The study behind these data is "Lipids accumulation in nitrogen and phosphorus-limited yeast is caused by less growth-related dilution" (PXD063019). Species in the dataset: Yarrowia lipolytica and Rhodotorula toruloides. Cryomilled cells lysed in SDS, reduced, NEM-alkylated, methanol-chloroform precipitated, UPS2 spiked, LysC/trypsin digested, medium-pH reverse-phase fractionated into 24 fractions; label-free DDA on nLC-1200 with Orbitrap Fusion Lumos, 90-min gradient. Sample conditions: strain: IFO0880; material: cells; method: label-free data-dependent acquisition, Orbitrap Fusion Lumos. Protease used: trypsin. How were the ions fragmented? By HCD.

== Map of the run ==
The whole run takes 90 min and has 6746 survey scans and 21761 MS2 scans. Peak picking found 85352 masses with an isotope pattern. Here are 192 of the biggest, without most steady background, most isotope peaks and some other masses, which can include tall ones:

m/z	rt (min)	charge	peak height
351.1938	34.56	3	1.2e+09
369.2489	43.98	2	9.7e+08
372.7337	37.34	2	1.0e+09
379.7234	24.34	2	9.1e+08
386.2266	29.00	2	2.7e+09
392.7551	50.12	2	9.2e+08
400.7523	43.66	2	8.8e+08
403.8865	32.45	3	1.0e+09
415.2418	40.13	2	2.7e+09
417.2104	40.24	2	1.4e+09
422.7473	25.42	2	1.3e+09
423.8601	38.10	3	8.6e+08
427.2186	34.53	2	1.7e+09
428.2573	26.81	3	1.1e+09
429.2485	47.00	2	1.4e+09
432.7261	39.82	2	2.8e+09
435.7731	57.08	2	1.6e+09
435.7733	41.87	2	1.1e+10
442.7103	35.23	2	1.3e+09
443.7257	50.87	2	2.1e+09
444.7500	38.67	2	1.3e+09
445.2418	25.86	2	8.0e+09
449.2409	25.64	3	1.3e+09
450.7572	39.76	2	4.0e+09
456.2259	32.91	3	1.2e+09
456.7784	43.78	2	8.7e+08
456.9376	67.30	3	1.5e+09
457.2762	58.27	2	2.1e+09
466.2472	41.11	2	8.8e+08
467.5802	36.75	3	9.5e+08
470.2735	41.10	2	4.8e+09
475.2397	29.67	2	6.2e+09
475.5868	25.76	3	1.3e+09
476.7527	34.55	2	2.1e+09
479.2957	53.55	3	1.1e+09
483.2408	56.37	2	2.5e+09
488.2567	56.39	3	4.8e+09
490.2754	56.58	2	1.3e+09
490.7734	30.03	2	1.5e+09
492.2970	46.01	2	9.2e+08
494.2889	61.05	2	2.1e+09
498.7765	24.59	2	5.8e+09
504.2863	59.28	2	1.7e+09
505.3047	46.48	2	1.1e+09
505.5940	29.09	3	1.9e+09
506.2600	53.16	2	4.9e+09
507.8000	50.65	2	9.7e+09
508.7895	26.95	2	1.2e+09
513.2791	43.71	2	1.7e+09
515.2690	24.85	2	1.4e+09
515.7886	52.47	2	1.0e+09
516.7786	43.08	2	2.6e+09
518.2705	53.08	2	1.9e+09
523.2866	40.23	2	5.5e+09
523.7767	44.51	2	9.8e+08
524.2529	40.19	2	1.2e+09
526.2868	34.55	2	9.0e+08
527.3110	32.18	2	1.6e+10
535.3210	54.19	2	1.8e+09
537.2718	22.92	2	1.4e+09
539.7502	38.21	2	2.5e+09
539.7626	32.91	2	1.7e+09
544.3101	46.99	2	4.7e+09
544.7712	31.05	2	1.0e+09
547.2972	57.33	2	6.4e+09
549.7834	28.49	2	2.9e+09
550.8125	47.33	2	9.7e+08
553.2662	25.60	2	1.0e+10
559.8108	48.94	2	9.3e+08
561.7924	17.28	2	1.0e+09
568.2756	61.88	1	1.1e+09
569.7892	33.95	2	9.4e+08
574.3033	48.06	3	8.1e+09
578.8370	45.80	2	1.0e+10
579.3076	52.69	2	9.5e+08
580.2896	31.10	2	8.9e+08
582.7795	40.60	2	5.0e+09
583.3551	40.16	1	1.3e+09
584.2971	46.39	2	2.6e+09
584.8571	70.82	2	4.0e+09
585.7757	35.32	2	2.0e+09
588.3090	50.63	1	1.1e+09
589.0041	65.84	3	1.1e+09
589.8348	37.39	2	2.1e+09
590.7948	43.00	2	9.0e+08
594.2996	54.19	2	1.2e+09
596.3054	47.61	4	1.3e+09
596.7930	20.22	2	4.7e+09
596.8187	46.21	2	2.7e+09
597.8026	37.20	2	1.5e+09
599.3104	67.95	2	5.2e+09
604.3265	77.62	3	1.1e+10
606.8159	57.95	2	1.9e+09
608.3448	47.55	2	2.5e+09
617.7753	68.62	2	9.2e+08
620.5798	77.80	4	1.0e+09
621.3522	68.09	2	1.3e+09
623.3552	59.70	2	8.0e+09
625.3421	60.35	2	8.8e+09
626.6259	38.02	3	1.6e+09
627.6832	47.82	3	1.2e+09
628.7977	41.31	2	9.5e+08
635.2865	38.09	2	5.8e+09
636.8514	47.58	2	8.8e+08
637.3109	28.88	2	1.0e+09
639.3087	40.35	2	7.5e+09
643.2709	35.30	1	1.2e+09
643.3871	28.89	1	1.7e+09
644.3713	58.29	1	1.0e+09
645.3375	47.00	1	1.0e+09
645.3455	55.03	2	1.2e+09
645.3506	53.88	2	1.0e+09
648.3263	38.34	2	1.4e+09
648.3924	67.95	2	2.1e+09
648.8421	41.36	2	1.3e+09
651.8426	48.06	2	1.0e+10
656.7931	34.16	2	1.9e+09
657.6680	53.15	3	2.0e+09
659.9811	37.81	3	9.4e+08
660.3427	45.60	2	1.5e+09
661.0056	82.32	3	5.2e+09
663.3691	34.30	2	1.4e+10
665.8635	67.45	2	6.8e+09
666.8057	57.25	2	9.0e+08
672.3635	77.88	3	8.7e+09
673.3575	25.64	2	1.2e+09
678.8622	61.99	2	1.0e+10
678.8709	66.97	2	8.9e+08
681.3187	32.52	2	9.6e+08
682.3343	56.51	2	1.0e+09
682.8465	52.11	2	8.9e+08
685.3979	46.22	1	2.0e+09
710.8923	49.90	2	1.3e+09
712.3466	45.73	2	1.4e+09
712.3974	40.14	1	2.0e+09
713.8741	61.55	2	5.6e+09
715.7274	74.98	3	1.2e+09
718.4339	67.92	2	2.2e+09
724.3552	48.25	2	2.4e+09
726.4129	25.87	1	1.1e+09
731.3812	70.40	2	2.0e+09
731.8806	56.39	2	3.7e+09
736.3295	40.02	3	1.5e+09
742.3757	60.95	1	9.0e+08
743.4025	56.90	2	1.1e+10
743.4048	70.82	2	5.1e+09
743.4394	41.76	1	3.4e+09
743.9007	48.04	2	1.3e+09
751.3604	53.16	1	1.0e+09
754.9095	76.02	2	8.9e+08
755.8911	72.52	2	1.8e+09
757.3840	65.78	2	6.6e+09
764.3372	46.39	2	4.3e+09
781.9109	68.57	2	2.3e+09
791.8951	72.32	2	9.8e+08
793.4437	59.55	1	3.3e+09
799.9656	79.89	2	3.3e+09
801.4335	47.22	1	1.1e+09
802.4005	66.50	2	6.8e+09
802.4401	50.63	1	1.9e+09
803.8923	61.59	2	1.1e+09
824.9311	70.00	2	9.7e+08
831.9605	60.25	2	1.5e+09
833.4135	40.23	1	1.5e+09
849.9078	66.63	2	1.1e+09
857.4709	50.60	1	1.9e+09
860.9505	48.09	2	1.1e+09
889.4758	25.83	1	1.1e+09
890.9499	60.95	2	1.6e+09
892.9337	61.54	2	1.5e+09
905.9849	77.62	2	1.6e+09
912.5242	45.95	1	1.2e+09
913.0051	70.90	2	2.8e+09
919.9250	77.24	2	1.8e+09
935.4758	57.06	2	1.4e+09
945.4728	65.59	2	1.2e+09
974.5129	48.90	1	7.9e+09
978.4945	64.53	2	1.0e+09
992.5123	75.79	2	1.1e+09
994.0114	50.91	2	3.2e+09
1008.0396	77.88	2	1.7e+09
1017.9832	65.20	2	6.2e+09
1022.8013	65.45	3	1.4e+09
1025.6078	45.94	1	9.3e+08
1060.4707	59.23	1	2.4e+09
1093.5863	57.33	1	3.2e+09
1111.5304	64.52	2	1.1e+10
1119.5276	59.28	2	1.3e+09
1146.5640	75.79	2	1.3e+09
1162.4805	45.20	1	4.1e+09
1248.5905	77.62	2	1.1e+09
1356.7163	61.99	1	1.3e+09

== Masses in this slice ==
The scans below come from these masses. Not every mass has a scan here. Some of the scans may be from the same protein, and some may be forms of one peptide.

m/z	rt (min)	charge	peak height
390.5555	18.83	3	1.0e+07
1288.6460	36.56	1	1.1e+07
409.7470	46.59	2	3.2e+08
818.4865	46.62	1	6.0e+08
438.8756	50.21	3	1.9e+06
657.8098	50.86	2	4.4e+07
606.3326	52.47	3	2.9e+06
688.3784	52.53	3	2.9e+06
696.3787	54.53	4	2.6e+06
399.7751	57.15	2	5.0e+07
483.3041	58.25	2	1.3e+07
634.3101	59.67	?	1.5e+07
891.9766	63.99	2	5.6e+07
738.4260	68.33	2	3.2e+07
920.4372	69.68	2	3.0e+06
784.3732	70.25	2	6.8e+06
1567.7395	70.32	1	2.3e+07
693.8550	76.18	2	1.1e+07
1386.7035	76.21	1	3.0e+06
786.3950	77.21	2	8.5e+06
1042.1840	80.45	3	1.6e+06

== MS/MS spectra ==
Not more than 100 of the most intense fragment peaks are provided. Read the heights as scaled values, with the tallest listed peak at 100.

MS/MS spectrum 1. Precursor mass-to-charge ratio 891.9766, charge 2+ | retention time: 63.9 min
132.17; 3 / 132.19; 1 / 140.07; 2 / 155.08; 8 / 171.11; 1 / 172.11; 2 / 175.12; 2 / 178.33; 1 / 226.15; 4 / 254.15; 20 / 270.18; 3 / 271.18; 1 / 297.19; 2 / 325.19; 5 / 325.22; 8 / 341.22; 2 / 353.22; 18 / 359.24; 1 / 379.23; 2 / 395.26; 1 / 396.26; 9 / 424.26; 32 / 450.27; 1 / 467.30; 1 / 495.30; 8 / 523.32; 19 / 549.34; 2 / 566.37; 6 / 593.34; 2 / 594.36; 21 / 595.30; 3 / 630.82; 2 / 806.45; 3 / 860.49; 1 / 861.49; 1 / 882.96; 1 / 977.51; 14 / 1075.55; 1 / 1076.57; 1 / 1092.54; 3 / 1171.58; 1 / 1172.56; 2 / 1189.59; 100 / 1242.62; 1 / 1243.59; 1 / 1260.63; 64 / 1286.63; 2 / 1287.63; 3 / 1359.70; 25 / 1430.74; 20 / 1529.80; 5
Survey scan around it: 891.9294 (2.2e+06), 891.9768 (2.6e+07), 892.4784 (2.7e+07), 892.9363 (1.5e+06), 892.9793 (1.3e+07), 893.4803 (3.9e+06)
Peptide matches:
1) PGVVAVAPDGNGGVYAALR (99%)
Peak assignments:
y12	1189.59
y13	1260.63
b5	424.26
y14	1359.70
b7	594.36
b3	254.15
y15	1430.74
b6	523.32
b4	353.22
a5	396.26
a4	325.22
b2	155.08
a7	566.37
y16	1529.80
a3	226.15
b9	806.45
y12²⁺	595.30
y11	1092.54
internal VVA	270.18
y13²⁺	630.82
internal VAVA	341.22
y12-NH3	1172.56
y1	175.12
y5	593.34
y13-H2O	1242.62
y2-NH3	271.18
y3	359.24
y12-H2O	1171.58
internal VA	171.11

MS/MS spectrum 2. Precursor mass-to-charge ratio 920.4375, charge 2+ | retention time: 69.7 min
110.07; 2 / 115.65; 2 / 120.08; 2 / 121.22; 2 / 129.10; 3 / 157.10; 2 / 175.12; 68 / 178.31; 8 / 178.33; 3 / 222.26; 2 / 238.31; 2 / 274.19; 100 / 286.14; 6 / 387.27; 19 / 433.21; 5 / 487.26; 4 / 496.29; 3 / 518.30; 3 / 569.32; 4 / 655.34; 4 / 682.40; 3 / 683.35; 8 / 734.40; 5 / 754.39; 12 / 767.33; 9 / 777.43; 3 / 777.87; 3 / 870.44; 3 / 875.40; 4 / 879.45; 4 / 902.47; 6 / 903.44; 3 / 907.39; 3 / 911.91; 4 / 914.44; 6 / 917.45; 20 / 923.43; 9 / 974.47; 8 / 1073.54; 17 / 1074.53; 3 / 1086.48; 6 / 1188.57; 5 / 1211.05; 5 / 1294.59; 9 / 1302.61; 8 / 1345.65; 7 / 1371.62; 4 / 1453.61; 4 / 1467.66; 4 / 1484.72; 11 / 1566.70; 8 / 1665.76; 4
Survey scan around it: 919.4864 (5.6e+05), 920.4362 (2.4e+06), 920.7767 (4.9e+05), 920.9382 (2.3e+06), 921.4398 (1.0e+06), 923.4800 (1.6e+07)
Peptide matches:
1) GVEFIHAYGVDNC(+47.98)LVR (90%)
Peak assignments:
y2	274.19
y1	175.12
b8	917.45
y3	387.27
b10	1073.54
b7	754.39
y11	1294.59
y6	767.33
y8	923.43
b6	683.35
b9	974.47
b14	1566.70
b12	1302.61
b3	286.14
y9	1086.48
b11	1188.57
b4	433.21
b15	1665.76
p-NH3²⁺	911.91
b13	1453.61
y13²⁺	777.87
a2	129.10
H immonium	110.07
b2	157.10
F immonium	120.08

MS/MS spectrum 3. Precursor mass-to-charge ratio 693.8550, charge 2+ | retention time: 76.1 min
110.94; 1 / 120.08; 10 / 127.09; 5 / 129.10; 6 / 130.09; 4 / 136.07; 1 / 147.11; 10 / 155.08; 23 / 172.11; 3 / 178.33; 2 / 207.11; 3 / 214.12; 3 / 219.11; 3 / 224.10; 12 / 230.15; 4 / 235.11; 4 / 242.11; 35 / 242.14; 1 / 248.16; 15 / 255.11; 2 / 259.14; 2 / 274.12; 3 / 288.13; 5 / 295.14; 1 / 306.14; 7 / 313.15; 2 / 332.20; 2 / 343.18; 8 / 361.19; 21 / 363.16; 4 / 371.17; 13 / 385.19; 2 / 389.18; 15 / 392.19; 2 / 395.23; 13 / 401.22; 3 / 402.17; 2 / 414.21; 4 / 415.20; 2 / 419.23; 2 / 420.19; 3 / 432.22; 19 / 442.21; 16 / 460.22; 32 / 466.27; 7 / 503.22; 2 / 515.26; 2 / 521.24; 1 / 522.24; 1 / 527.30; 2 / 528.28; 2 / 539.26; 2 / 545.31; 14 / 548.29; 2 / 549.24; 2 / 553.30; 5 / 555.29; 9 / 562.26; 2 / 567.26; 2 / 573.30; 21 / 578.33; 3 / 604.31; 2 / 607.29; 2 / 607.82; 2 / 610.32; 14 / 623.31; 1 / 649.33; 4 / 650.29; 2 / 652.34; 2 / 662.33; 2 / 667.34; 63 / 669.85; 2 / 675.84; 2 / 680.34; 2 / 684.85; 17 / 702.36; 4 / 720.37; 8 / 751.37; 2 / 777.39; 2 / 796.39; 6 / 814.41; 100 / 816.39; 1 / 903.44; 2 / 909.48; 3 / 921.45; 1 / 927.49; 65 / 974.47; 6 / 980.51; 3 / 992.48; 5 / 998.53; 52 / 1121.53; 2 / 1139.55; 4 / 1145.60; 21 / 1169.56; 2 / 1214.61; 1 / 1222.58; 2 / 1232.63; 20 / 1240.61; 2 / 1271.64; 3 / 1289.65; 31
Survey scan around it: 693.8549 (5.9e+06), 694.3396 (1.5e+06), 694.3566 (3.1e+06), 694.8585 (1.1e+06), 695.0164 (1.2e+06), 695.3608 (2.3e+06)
Peptide matches:
1) PGSFALFGGSAFTK (99%)
Peak assignments:
y8	814.41
y9	927.49
y7	667.34
y10	998.53
b3	242.11
b5	460.22
y13	1289.65
b2	155.08
b6	573.30
y11	1145.60
a4	361.19
y12	1232.63
a5	432.22
p-H2O²⁺	684.85
b5-H2O	442.21
y2	248.16
b4	389.18
a6	545.31
y6	610.32
y3	395.23
b4-H2O	371.17
b3-H2O	224.10
y1	147.11
F immonium	120.08
b6-H2O	555.29
b7	720.37
internal SFA	306.14
y4	466.27
y1-H2O	129.10
b11-H2O	974.47
y8-H2O	796.39
internal SFA-H2O	288.13
a2	127.09
b11	992.48
y5	553.30
b12	1139.55
internal GSFA	363.16
y1-NH3	130.09
y2-H2O	230.15
y7-H2O	649.33
internal SF	235.11
b7-H2O	702.36
y9-H2O	909.48
internal SF-CO	207.11
a3	214.12
internal FA	219.11
y13-H2O	1271.64
y10-H2O	980.51
b10-H2O	903.44
y12-H2O²⁺	607.82
b12-H2O	1121.53
internal FAL	332.20
b13	1240.61
b13-H2O	1222.58
internal SFAL	419.23
b8	777.39
y12-H2O	1214.61
b10	921.45

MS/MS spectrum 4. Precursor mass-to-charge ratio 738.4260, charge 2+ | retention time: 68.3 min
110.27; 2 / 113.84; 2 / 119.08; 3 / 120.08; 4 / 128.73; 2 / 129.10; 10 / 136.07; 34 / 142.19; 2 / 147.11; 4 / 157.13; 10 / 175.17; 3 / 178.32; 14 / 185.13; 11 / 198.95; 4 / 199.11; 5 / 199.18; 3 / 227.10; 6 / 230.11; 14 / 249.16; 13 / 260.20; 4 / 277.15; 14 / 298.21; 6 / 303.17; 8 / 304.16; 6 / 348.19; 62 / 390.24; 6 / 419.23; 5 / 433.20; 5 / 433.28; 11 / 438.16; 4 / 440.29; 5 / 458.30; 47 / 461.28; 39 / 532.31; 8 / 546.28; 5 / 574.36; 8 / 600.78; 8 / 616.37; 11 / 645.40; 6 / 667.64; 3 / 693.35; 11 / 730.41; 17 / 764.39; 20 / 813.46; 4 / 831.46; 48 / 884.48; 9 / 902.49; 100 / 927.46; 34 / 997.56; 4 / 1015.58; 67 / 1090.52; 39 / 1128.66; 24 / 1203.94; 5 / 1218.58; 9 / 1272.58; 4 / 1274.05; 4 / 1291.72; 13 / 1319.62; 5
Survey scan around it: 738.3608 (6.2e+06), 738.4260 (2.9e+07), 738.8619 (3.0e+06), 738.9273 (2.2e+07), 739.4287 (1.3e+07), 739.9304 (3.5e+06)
Peptide matches:
1) ALYLIATNGTPTLK (99%)
Peak assignments:
y9	902.49
y10	1015.58
b3	348.19
y8	831.46
y4	458.30
b4	461.28
Y immonium	136.07
y11	1128.66
y7	730.41
internal LY	277.15
y12	1291.72
internal LY-CO	249.16
y6	616.37
a4	433.28
b2	185.13
y1-H2O	129.10
a2	157.13
y9-H2O	884.48
b5	574.36
b6	645.40
internal LYL	390.24
internal LIA	298.21
y4-H2O	440.29
internal TP	199.11
y10-H2O	997.56
y2	260.20
y1	147.11
Probably co-isolated: GVTQYYAFLEER, charge 2, m/z 738.36; its peaks: y2 304.16, y3 433.20, y4 546.28, y5 693.35, y6 764.39, y7 927.46, y8 1090.52, y9 1218.58, y10 1319.62

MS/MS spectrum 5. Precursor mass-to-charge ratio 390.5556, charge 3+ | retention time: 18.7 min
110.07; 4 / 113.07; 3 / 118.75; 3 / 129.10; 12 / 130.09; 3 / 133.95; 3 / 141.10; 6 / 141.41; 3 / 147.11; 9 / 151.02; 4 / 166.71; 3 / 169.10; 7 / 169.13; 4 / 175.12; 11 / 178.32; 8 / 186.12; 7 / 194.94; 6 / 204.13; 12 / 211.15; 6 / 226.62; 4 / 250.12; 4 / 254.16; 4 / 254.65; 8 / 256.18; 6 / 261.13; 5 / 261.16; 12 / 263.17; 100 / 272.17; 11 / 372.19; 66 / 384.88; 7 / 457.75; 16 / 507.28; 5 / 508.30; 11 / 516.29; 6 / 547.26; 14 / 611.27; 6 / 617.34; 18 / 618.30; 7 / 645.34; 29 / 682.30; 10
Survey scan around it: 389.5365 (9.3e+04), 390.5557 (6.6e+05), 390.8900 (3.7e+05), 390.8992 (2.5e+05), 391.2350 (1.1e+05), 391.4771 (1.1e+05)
Peptide matches:
1) RVPYEPRPR (99%)
Peak assignments:
y4²⁺	263.17
b5	645.34
a5	617.34
y7²⁺	457.75
y1	175.12
y4-NH3	508.30
y2	272.17
y4-NH3²⁺	254.65
p-NH3³⁺	384.88
b2	256.18
b4	516.29
y8²⁺	507.28
y2-H2O	254.16

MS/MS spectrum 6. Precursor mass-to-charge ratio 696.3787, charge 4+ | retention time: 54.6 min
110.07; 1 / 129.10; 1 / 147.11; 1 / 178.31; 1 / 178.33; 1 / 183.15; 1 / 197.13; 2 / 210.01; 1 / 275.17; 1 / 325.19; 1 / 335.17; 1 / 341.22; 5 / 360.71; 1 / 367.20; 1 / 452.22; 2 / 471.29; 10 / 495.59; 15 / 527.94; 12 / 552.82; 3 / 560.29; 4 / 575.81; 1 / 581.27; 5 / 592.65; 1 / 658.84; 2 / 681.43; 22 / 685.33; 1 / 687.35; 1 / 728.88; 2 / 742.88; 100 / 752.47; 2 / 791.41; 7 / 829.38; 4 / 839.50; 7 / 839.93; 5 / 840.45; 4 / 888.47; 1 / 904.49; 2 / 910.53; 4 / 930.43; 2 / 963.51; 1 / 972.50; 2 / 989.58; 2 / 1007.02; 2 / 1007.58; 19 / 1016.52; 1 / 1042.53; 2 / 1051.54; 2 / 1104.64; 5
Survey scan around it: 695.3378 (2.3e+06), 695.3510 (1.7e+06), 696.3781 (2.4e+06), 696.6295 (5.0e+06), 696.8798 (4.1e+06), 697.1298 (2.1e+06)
Peptide matches:
1) SNLHEPSPANLRPAPPPPASAPLPVGAK (99%)
Peak assignments:
b14²⁺	742.88
y7	681.43
y11	1007.58
b14³⁺	495.59
b15³⁺	527.94
y5	471.29
b15²⁺	791.41
y9	839.50
b5	581.27
b16²⁺	839.93
y12	1104.64
y7²⁺	341.22
y10	910.53
b16³⁺	560.29
y12²⁺	552.82
b19²⁺	972.50
b21²⁺	1051.54
y8	752.47
b4	452.22
b12²⁺	658.84
y11-H2O	989.58
b20-H2O²⁺	1007.02
b21-H2O²⁺	1042.53
internal PV	197.13
y3	275.17
y1	147.11
b17³⁺	592.65
H immonium	110.07
b17²⁺	888.47
y1-H2O	129.10
internal PVGA	325.19

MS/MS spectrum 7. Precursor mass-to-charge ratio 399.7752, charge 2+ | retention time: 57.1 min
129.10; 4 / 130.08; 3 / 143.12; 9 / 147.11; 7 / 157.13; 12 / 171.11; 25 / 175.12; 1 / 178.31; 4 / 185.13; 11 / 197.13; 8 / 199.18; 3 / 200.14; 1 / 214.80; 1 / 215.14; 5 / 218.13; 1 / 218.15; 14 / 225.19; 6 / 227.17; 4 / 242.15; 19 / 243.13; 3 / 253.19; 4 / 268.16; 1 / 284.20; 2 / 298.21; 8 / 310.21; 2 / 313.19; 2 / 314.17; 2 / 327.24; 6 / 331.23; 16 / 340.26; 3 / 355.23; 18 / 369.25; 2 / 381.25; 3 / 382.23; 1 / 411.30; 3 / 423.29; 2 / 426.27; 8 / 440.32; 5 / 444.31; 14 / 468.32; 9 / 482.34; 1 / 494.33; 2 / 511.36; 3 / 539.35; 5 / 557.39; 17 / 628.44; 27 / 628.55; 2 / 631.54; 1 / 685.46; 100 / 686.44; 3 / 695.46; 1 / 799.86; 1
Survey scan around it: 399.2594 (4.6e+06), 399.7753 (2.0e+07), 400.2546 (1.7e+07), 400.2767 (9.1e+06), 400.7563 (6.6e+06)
Peptide matches:
1) LGALLLAK (99%)
Peak assignments:
y7	685.46
y6	628.44
b2	171.11
b3	242.15
b4	355.23
y5	557.39
y3	331.23
y2	218.15
y4	444.31
internal AL-CO	157.13
internal AL	185.13
b5	468.32
a2	143.12
internal ALL	298.21
y1	147.11
a4	327.24
a5	440.32
internal LL	227.17
y1-H2O	129.10
internal ALLL	411.30
y1-NH3	130.08
internal LL-CO	199.18
internal LLL	340.26
y2-H2O	200.14

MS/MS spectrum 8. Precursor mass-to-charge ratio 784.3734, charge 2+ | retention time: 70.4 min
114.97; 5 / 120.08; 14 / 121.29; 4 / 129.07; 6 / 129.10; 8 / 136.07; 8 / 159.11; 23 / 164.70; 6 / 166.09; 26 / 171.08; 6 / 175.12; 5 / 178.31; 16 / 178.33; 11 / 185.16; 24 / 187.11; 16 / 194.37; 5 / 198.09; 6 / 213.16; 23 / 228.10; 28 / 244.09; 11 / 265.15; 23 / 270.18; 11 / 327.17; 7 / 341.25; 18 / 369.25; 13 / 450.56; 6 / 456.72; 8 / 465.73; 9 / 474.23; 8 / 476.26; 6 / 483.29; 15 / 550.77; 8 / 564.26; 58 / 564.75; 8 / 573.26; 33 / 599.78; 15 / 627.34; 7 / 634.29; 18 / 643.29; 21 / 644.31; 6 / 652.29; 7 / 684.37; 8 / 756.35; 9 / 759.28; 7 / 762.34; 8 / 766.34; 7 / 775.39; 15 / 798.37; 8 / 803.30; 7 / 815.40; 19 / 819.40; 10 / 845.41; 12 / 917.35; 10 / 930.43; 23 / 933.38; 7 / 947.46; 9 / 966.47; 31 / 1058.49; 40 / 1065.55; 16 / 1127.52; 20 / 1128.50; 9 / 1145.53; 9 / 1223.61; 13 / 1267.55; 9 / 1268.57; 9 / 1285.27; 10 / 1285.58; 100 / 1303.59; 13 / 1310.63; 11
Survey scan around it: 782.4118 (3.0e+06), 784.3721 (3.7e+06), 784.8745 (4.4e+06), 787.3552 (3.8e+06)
Peptide matches:
1) LVGVNSGGMDQSASVF (99%)
Peak assignments:
b14-H2O	1285.58
b11	1058.49
y1	166.09
a2	185.16
y2	265.15
b10	930.43
b2	213.16
internal SV-CO	159.11
b12-H2O	1127.52
b9	815.40
a4	341.25
internal SV	187.11
b5	483.29
F immonium	120.08
b14	1303.59
b4	369.25
b3	270.18
internal DQ	244.09
b12-NH3	1128.50
b12	1145.53
b8	684.37
b9-NH3	798.37
b7	627.34

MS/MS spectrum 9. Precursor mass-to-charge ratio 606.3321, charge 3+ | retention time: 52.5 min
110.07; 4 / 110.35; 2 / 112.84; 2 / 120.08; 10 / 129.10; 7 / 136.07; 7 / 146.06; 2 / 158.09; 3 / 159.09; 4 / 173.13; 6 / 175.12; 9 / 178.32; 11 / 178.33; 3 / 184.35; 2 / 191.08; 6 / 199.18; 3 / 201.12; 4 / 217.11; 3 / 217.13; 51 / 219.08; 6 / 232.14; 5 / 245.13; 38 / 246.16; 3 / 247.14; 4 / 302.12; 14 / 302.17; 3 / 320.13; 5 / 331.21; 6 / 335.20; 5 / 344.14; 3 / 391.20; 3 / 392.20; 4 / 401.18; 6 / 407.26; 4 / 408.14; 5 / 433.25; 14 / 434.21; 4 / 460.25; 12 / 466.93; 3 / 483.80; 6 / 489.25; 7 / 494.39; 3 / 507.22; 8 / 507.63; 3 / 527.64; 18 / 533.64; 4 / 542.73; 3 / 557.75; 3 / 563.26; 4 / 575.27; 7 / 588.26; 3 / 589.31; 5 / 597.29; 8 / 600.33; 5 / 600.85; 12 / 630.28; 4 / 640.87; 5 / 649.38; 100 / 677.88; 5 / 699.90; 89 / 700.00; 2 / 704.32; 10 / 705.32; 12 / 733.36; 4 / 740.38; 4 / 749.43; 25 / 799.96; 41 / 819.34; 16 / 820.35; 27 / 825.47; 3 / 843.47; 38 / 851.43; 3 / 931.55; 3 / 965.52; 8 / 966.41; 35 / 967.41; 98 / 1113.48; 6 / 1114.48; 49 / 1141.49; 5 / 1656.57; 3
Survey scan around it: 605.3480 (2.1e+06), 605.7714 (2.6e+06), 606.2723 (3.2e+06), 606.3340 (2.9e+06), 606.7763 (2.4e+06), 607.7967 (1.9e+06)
Peptide matches:
1) MSTVTPPHPRPQLTVR (99%)
Peak assignments:
y11²⁺	649.38
y12²⁺	699.90
y14²⁺	799.96
y15²⁺	843.47
y13²⁺	749.43
b3-H2O	302.12
y10²⁺	600.85
y1	175.12
a2	191.08
b2	219.08
y8²⁺	483.80
b4-H2O	401.18
y11-NH3²⁺	640.87
b3	320.13
p-H2O³⁺	600.33
H immonium	110.07
y14³⁺	533.64
internal TVT	302.17
y1-NH3	158.09

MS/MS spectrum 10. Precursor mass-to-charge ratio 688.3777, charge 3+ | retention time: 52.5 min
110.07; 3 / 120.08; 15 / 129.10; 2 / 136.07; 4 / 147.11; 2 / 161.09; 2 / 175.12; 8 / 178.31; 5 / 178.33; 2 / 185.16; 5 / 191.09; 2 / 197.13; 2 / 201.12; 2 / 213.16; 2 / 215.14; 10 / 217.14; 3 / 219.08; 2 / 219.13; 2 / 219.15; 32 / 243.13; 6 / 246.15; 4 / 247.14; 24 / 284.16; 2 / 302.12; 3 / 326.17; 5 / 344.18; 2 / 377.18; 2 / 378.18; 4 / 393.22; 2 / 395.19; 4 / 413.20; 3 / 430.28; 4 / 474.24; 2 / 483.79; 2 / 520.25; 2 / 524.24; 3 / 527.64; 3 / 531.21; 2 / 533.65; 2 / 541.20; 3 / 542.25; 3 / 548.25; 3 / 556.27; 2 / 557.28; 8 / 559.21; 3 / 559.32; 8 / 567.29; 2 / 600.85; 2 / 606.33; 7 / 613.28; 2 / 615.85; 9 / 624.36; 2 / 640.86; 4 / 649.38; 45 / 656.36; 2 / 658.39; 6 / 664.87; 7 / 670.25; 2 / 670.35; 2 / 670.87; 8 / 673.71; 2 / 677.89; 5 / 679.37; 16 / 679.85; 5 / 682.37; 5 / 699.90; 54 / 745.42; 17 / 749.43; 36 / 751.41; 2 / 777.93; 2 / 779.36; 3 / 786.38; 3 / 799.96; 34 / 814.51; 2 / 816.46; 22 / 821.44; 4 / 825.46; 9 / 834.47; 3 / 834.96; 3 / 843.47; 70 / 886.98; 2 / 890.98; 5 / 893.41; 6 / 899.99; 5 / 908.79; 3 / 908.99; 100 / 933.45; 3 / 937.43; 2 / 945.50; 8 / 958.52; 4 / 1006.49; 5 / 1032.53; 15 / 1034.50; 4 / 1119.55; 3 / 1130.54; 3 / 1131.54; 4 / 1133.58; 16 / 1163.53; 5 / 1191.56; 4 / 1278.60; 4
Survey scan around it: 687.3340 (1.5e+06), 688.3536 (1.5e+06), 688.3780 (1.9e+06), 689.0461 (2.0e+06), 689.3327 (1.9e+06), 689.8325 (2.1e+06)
Compared with scan 9, the neutral mass is about 246.14 Da heavier. Recurring here: that scan's y1, y8²⁺, y10²⁺, y11²⁺, y12²⁺, y13²⁺, y14²⁺ and y15²⁺.
Peptide matches:
1) FVMSTVTPPHPRPQLTVR (99%)
Peak assignments:
y16²⁺	908.99
y15²⁺	843.47
y12²⁺	699.90
y11²⁺	649.38
y13²⁺	749.43
y14²⁺	799.96
a2	219.15
b2	247.14
F immonium	120.08
internal LT	215.14
y1	175.12
y16³⁺	606.33
y16-H2O²⁺	899.99
p-H2O³⁺	682.37
y11-NH3²⁺	640.86
b3	378.18
y17²⁺	958.52
b5-H2O	548.25
H immonium	110.07
y15-H2O²⁺	834.47
y15-NH3²⁺	834.96
internal LT-H2O	197.13
internal MS	219.08
y10²⁺	600.85
internal TV	201.12
internal MS-CO	191.09
y8²⁺	483.79

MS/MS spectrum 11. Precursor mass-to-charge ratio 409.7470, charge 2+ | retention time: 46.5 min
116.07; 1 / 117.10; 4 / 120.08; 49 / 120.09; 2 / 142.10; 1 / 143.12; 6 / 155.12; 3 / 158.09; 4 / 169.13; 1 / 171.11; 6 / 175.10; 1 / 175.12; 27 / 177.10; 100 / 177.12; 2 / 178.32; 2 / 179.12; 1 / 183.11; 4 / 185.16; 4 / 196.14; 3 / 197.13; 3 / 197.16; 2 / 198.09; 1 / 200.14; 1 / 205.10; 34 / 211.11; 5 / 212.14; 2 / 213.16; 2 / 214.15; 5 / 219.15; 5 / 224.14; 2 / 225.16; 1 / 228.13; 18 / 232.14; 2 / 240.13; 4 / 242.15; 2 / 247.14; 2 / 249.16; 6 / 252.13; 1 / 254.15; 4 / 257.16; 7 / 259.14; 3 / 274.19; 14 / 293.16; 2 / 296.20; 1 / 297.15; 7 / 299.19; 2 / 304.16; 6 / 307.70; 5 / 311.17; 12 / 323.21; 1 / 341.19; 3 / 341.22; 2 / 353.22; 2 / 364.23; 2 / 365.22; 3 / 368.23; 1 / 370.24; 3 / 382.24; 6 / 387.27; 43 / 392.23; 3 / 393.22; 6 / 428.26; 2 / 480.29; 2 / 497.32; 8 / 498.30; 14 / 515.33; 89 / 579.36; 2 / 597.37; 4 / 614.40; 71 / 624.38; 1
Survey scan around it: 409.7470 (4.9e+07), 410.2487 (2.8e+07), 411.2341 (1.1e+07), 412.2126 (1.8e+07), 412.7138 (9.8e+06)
Peptide matches:
1) GFVQIVR (99%)
Peak assignments:
a2	177.10
y4	515.33
y5	614.40
F immonium	120.08
y3	387.27
b2	205.10
y1	175.12
internal VQ	228.13
y2	274.19
y4-NH3	498.30
y4-H2O	497.32
y2-NH3	257.16
b3	304.16
y5²⁺	307.70
internal QI-CO	214.15
internal FV-CO	219.15
internal IV-CO	185.16
y1-NH3	158.09
y5-NH3	597.37
y3-NH3	370.24
internal QI	242.15
internal IV	213.16
internal VQI	341.22
y5-NH3²⁺	299.19
internal FV	247.14
internal VQ-CO	200.14

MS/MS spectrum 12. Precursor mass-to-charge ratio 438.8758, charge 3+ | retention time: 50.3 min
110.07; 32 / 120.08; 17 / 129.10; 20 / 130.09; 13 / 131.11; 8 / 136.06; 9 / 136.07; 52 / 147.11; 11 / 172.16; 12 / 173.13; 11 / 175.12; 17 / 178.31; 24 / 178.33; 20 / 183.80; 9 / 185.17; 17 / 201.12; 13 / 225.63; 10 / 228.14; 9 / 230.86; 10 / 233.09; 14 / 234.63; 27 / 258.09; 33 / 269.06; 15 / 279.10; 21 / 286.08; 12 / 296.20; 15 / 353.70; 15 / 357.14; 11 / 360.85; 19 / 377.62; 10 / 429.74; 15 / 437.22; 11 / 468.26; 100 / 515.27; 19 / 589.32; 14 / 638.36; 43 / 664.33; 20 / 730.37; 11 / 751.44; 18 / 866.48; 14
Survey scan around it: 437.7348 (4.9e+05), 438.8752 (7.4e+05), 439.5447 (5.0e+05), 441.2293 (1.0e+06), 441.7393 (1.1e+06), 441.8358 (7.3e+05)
Peptide matches:
1) GC(+125.05)YDIGLPSHK (99%)
Peak assignments:
y4	468.26
Y immonium	136.07
y6	638.36
a2	258.09
H immonium	110.07
y4²⁺	234.63
internal YD	279.10
y1-H2O	129.10
y9²⁺	515.27
y7	751.44
y8	866.48
y1-NH3	130.09
b2	286.08
y1	147.11
y4-H2O²⁺	225.63

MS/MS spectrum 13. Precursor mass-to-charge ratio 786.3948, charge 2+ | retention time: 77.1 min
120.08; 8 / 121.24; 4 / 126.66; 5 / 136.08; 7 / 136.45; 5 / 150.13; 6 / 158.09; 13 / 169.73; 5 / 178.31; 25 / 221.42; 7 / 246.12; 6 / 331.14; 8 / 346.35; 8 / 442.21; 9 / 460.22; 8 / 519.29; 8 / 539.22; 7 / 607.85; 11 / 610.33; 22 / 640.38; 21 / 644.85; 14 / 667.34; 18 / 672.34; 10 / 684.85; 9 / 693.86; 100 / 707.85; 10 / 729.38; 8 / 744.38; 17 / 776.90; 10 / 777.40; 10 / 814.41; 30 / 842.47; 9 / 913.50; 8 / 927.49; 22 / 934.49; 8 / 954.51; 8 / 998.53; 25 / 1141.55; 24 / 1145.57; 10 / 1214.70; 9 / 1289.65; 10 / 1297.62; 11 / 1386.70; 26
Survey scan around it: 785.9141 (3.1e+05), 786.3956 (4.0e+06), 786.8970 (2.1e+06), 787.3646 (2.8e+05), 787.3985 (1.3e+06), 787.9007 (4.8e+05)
Relative to scan 3, this peptide measures about 185.08 Da heavier. Recurring here: that scan's y6, y7, y8, y9, y10 and y13.
Peptide matches:
1) NAPGSFALFGGSAFTK (99%)
Peak assignments:
y14²⁺	693.86
y8	814.41
y14	1386.70
y10	998.53
y6	610.33
y9	927.49
y7	667.34
a2	158.09
p-H2O²⁺	777.40
y13	1289.65
y14-H2O²⁺	684.85
internal PGSFA	460.22
y15²⁺	729.38
F immonium	120.08

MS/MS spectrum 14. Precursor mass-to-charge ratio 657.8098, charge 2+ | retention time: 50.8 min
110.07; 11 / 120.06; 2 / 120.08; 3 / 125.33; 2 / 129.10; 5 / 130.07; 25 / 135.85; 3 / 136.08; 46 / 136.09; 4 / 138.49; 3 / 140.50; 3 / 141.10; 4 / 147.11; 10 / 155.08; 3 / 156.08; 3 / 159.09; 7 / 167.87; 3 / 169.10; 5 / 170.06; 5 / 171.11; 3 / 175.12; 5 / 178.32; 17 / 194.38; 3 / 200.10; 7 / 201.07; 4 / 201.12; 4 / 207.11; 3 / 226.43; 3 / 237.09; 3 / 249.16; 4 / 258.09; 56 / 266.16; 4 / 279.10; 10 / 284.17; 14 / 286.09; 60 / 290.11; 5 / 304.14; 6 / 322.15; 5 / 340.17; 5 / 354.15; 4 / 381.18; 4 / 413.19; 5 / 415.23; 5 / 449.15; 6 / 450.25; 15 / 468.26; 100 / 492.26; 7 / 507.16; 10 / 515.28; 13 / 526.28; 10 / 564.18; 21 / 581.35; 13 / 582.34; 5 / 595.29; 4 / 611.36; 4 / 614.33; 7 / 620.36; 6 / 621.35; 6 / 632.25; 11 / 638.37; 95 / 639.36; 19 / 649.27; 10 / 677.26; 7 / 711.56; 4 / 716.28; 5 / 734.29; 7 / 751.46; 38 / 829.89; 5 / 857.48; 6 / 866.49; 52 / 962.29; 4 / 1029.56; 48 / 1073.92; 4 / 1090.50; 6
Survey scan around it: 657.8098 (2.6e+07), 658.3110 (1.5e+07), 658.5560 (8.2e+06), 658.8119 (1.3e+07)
Same neutral mass as scan 12, at another charge. Shared peaks include that scan's b2, y1, y4, y6, y7, y8 and y9²⁺.
Peptide matches:
1) GC(+125.05)YDIGLPSHK (99%)
Peak assignments:
y4	468.26
y6	638.37
b2	286.09
a2	258.09
y8	866.49
y9	1029.56
Y immonium	136.08
y7	751.46
b4	564.18
y4-H2O	450.25
y2	284.17
y5	581.35
y9²⁺	515.28
H immonium	110.07
internal YD	279.10
y1	147.11
internal C(+125.05)YD	507.16
b5	677.26
b6	734.29
y6-H2O	620.36
b3	449.15
y6-NH3	621.35
b6-H2O	716.28
internal PSH	322.15
internal IG	171.11

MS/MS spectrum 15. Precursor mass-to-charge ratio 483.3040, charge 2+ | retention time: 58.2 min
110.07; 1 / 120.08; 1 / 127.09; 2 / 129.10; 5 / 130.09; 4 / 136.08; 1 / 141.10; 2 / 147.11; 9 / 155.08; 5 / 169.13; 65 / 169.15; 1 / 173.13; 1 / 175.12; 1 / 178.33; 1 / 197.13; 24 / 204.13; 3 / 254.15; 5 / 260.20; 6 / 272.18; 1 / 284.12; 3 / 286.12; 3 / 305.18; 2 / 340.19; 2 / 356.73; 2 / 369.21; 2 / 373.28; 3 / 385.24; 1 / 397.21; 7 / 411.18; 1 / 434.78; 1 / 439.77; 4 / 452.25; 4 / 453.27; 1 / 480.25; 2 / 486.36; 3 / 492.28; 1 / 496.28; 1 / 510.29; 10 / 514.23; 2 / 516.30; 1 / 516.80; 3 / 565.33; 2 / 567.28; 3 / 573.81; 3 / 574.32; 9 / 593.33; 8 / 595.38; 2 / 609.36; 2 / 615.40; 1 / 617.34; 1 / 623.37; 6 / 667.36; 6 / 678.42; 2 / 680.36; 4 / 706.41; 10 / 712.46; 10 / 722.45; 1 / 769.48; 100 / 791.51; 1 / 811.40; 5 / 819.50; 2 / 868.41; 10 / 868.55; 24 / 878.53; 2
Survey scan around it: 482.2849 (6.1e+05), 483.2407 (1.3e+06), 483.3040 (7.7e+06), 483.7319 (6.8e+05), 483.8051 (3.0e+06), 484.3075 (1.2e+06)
Peptide matches:
1) PVGPELIIK (99%)
Peak assignments:
y7	769.48
a2	169.13
b2	197.13
y8	868.55
b7	706.41
y6	712.46
y1	147.11
b6	593.33
internal GPEL	397.21
y2	260.20
internal GP	155.08
b3	254.15
y1-H2O	129.10
y1-NH3	130.09
a5	452.25
y3	373.28
y4	486.36
internal GPE	284.12
b8	819.50
internal PEL	340.19
a6	565.33
y6²⁺	356.73
b5	480.25
internal GP-CO	127.09
a7	678.42
y7²⁺	385.24
y5	615.40
internal PELI	453.27
y8²⁺	434.78

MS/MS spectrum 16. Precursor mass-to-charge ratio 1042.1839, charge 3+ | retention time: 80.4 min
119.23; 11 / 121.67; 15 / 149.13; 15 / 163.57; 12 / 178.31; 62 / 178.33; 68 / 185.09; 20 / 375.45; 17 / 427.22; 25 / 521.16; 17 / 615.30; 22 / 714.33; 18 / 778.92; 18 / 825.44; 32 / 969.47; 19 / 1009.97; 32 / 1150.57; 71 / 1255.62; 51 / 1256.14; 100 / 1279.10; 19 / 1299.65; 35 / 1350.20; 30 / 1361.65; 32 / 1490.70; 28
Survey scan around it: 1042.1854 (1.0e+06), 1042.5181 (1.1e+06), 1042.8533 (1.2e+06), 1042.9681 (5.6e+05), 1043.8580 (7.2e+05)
Peptide matches:
1) PSLETSPLPLADSLDQVYTQAALSHEGER (90%)
Peak assignments:
y23²⁺+i	1256.14
y21²⁺	1150.57
y23²⁺	1255.62
y18²⁺	1009.97
b8	825.44
y12	1361.65
b4	427.22
b6	615.30
b2	185.09
y9	969.47
y6	714.33

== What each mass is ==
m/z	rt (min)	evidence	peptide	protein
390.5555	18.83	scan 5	RVPYEPRPR	Protein kinase domain-containing protein (A0A2T0AH23)
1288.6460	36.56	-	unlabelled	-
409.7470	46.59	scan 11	GFVQIVR	Putative GGC1-protein of the mitochondrial carrier family (A0A061BIG1)
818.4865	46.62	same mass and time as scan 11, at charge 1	GFVQIVR	Putative GGC1-protein of the mitochondrial carrier family (A0A061BIG1)
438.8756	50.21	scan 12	GC(+125.05)YDIGLPSHK	UDP-N-acetylglucosamine diphosphorylase (A0A0K3C7I8)
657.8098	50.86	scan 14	GC(+125.05)YDIGLPSHK	UDP-N-acetylglucosamine diphosphorylase (A0A0K3C7I8)
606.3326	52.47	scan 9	MSTVTPPHPRPQLTVR	Uncharacterized protein (A0A0K3C6Q1)
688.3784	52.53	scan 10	FVMSTVTPPHPRPQLTVR	Uncharacterized protein (A0A0K3C6Q1)
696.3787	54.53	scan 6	SNLHEPSPANLRPAPPPPASAPLPVGAK	non-specific serine/threonine protein kinase (A0A061BF65)
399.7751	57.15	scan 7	LGALLLAK	Galactokinase (A0A2T0AAD8)
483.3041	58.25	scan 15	PVGPELIIK	Protein kinase domain-containing protein (A0A2T0AH23)
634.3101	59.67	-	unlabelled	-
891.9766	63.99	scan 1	PGVVAVAPDGNGGVYAALR	UDP-N-acetylglucosamine diphosphorylase (A0A0K3C7I8)
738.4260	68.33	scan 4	ALYLIATNGTPTLK	non-specific serine/threonine protein kinase (A0A061BF65)
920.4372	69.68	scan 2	GVEFIHAYGVDNC(+47.98)LVR	UDP-N-acetylglucosamine diphosphorylase (A0A0K3C7I8)
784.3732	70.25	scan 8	LVGVNSGGMDQSASVF	Galactokinase (A0A2T0AAD8)
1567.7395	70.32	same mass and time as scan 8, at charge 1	LVGVNSGGMDQSASVF	Galactokinase (A0A2T0AAD8)
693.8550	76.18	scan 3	PGSFALFGGSAFTK	Putative GGC1-protein of the mitochondrial carrier family (A0A061BIG1)
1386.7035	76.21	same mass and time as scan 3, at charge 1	PGSFALFGGSAFTK	Putative GGC1-protein of the mitochondrial carrier family (A0A061BIG1)
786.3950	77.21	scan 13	NAPGSFALFGGSAFTK	Putative GGC1-protein of the mitochondrial carrier family (A0A061BIG1)
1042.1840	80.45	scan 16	PSLETSPLPLADSLDQVYTQAALSHEGER	Galactokinase (A0A2T0AAD8)

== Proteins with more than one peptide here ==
- Scans 1, 2, 12 and 14: 3 peptides of UDP-N-acetylglucosamine diphosphorylase (FGENESH: predicted gene_1.634, A0A0K3C7I8). These scans cover residues 127-137, 213-231 and 251-266 of its 494 residues.
- Scans 3, 11 and 13: 3 peptides of Putative GGC1-protein of the mitochondrial carrier family (AAT19DRAFT_13757, A0A061BIG1). These scans cover residues 156-162 and 179-194 of its 296 residues.
- Scans 4 and 6: 2 peptides of non-specific serine/threonine protein kinase (RHTO0S_19e00738g, A0A061BF65). These scans cover residues 395-422 and 701-714 of its 770 residues.
- Scans 5 and 15: 2 peptides of Protein kinase domain-containing protein (AAT19DRAFT_12710, A0A2T0AH23). These scans cover residues 757-765 and 798-806 of its 1108 residues.
- Scans 7, 8 and 16: 3 peptides of Galactokinase (AAT19DRAFT_13990, A0A2T0AAD8). These scans cover residues 34-62, 257-272 and 331-338 of its 648 residues.
- Scans 9 and 10: 2 peptides of Uncharacterized protein (FGENESH: predicted gene_2.374, A0A0K3C6Q1). These scans cover residues 191-208 of its 261 residues.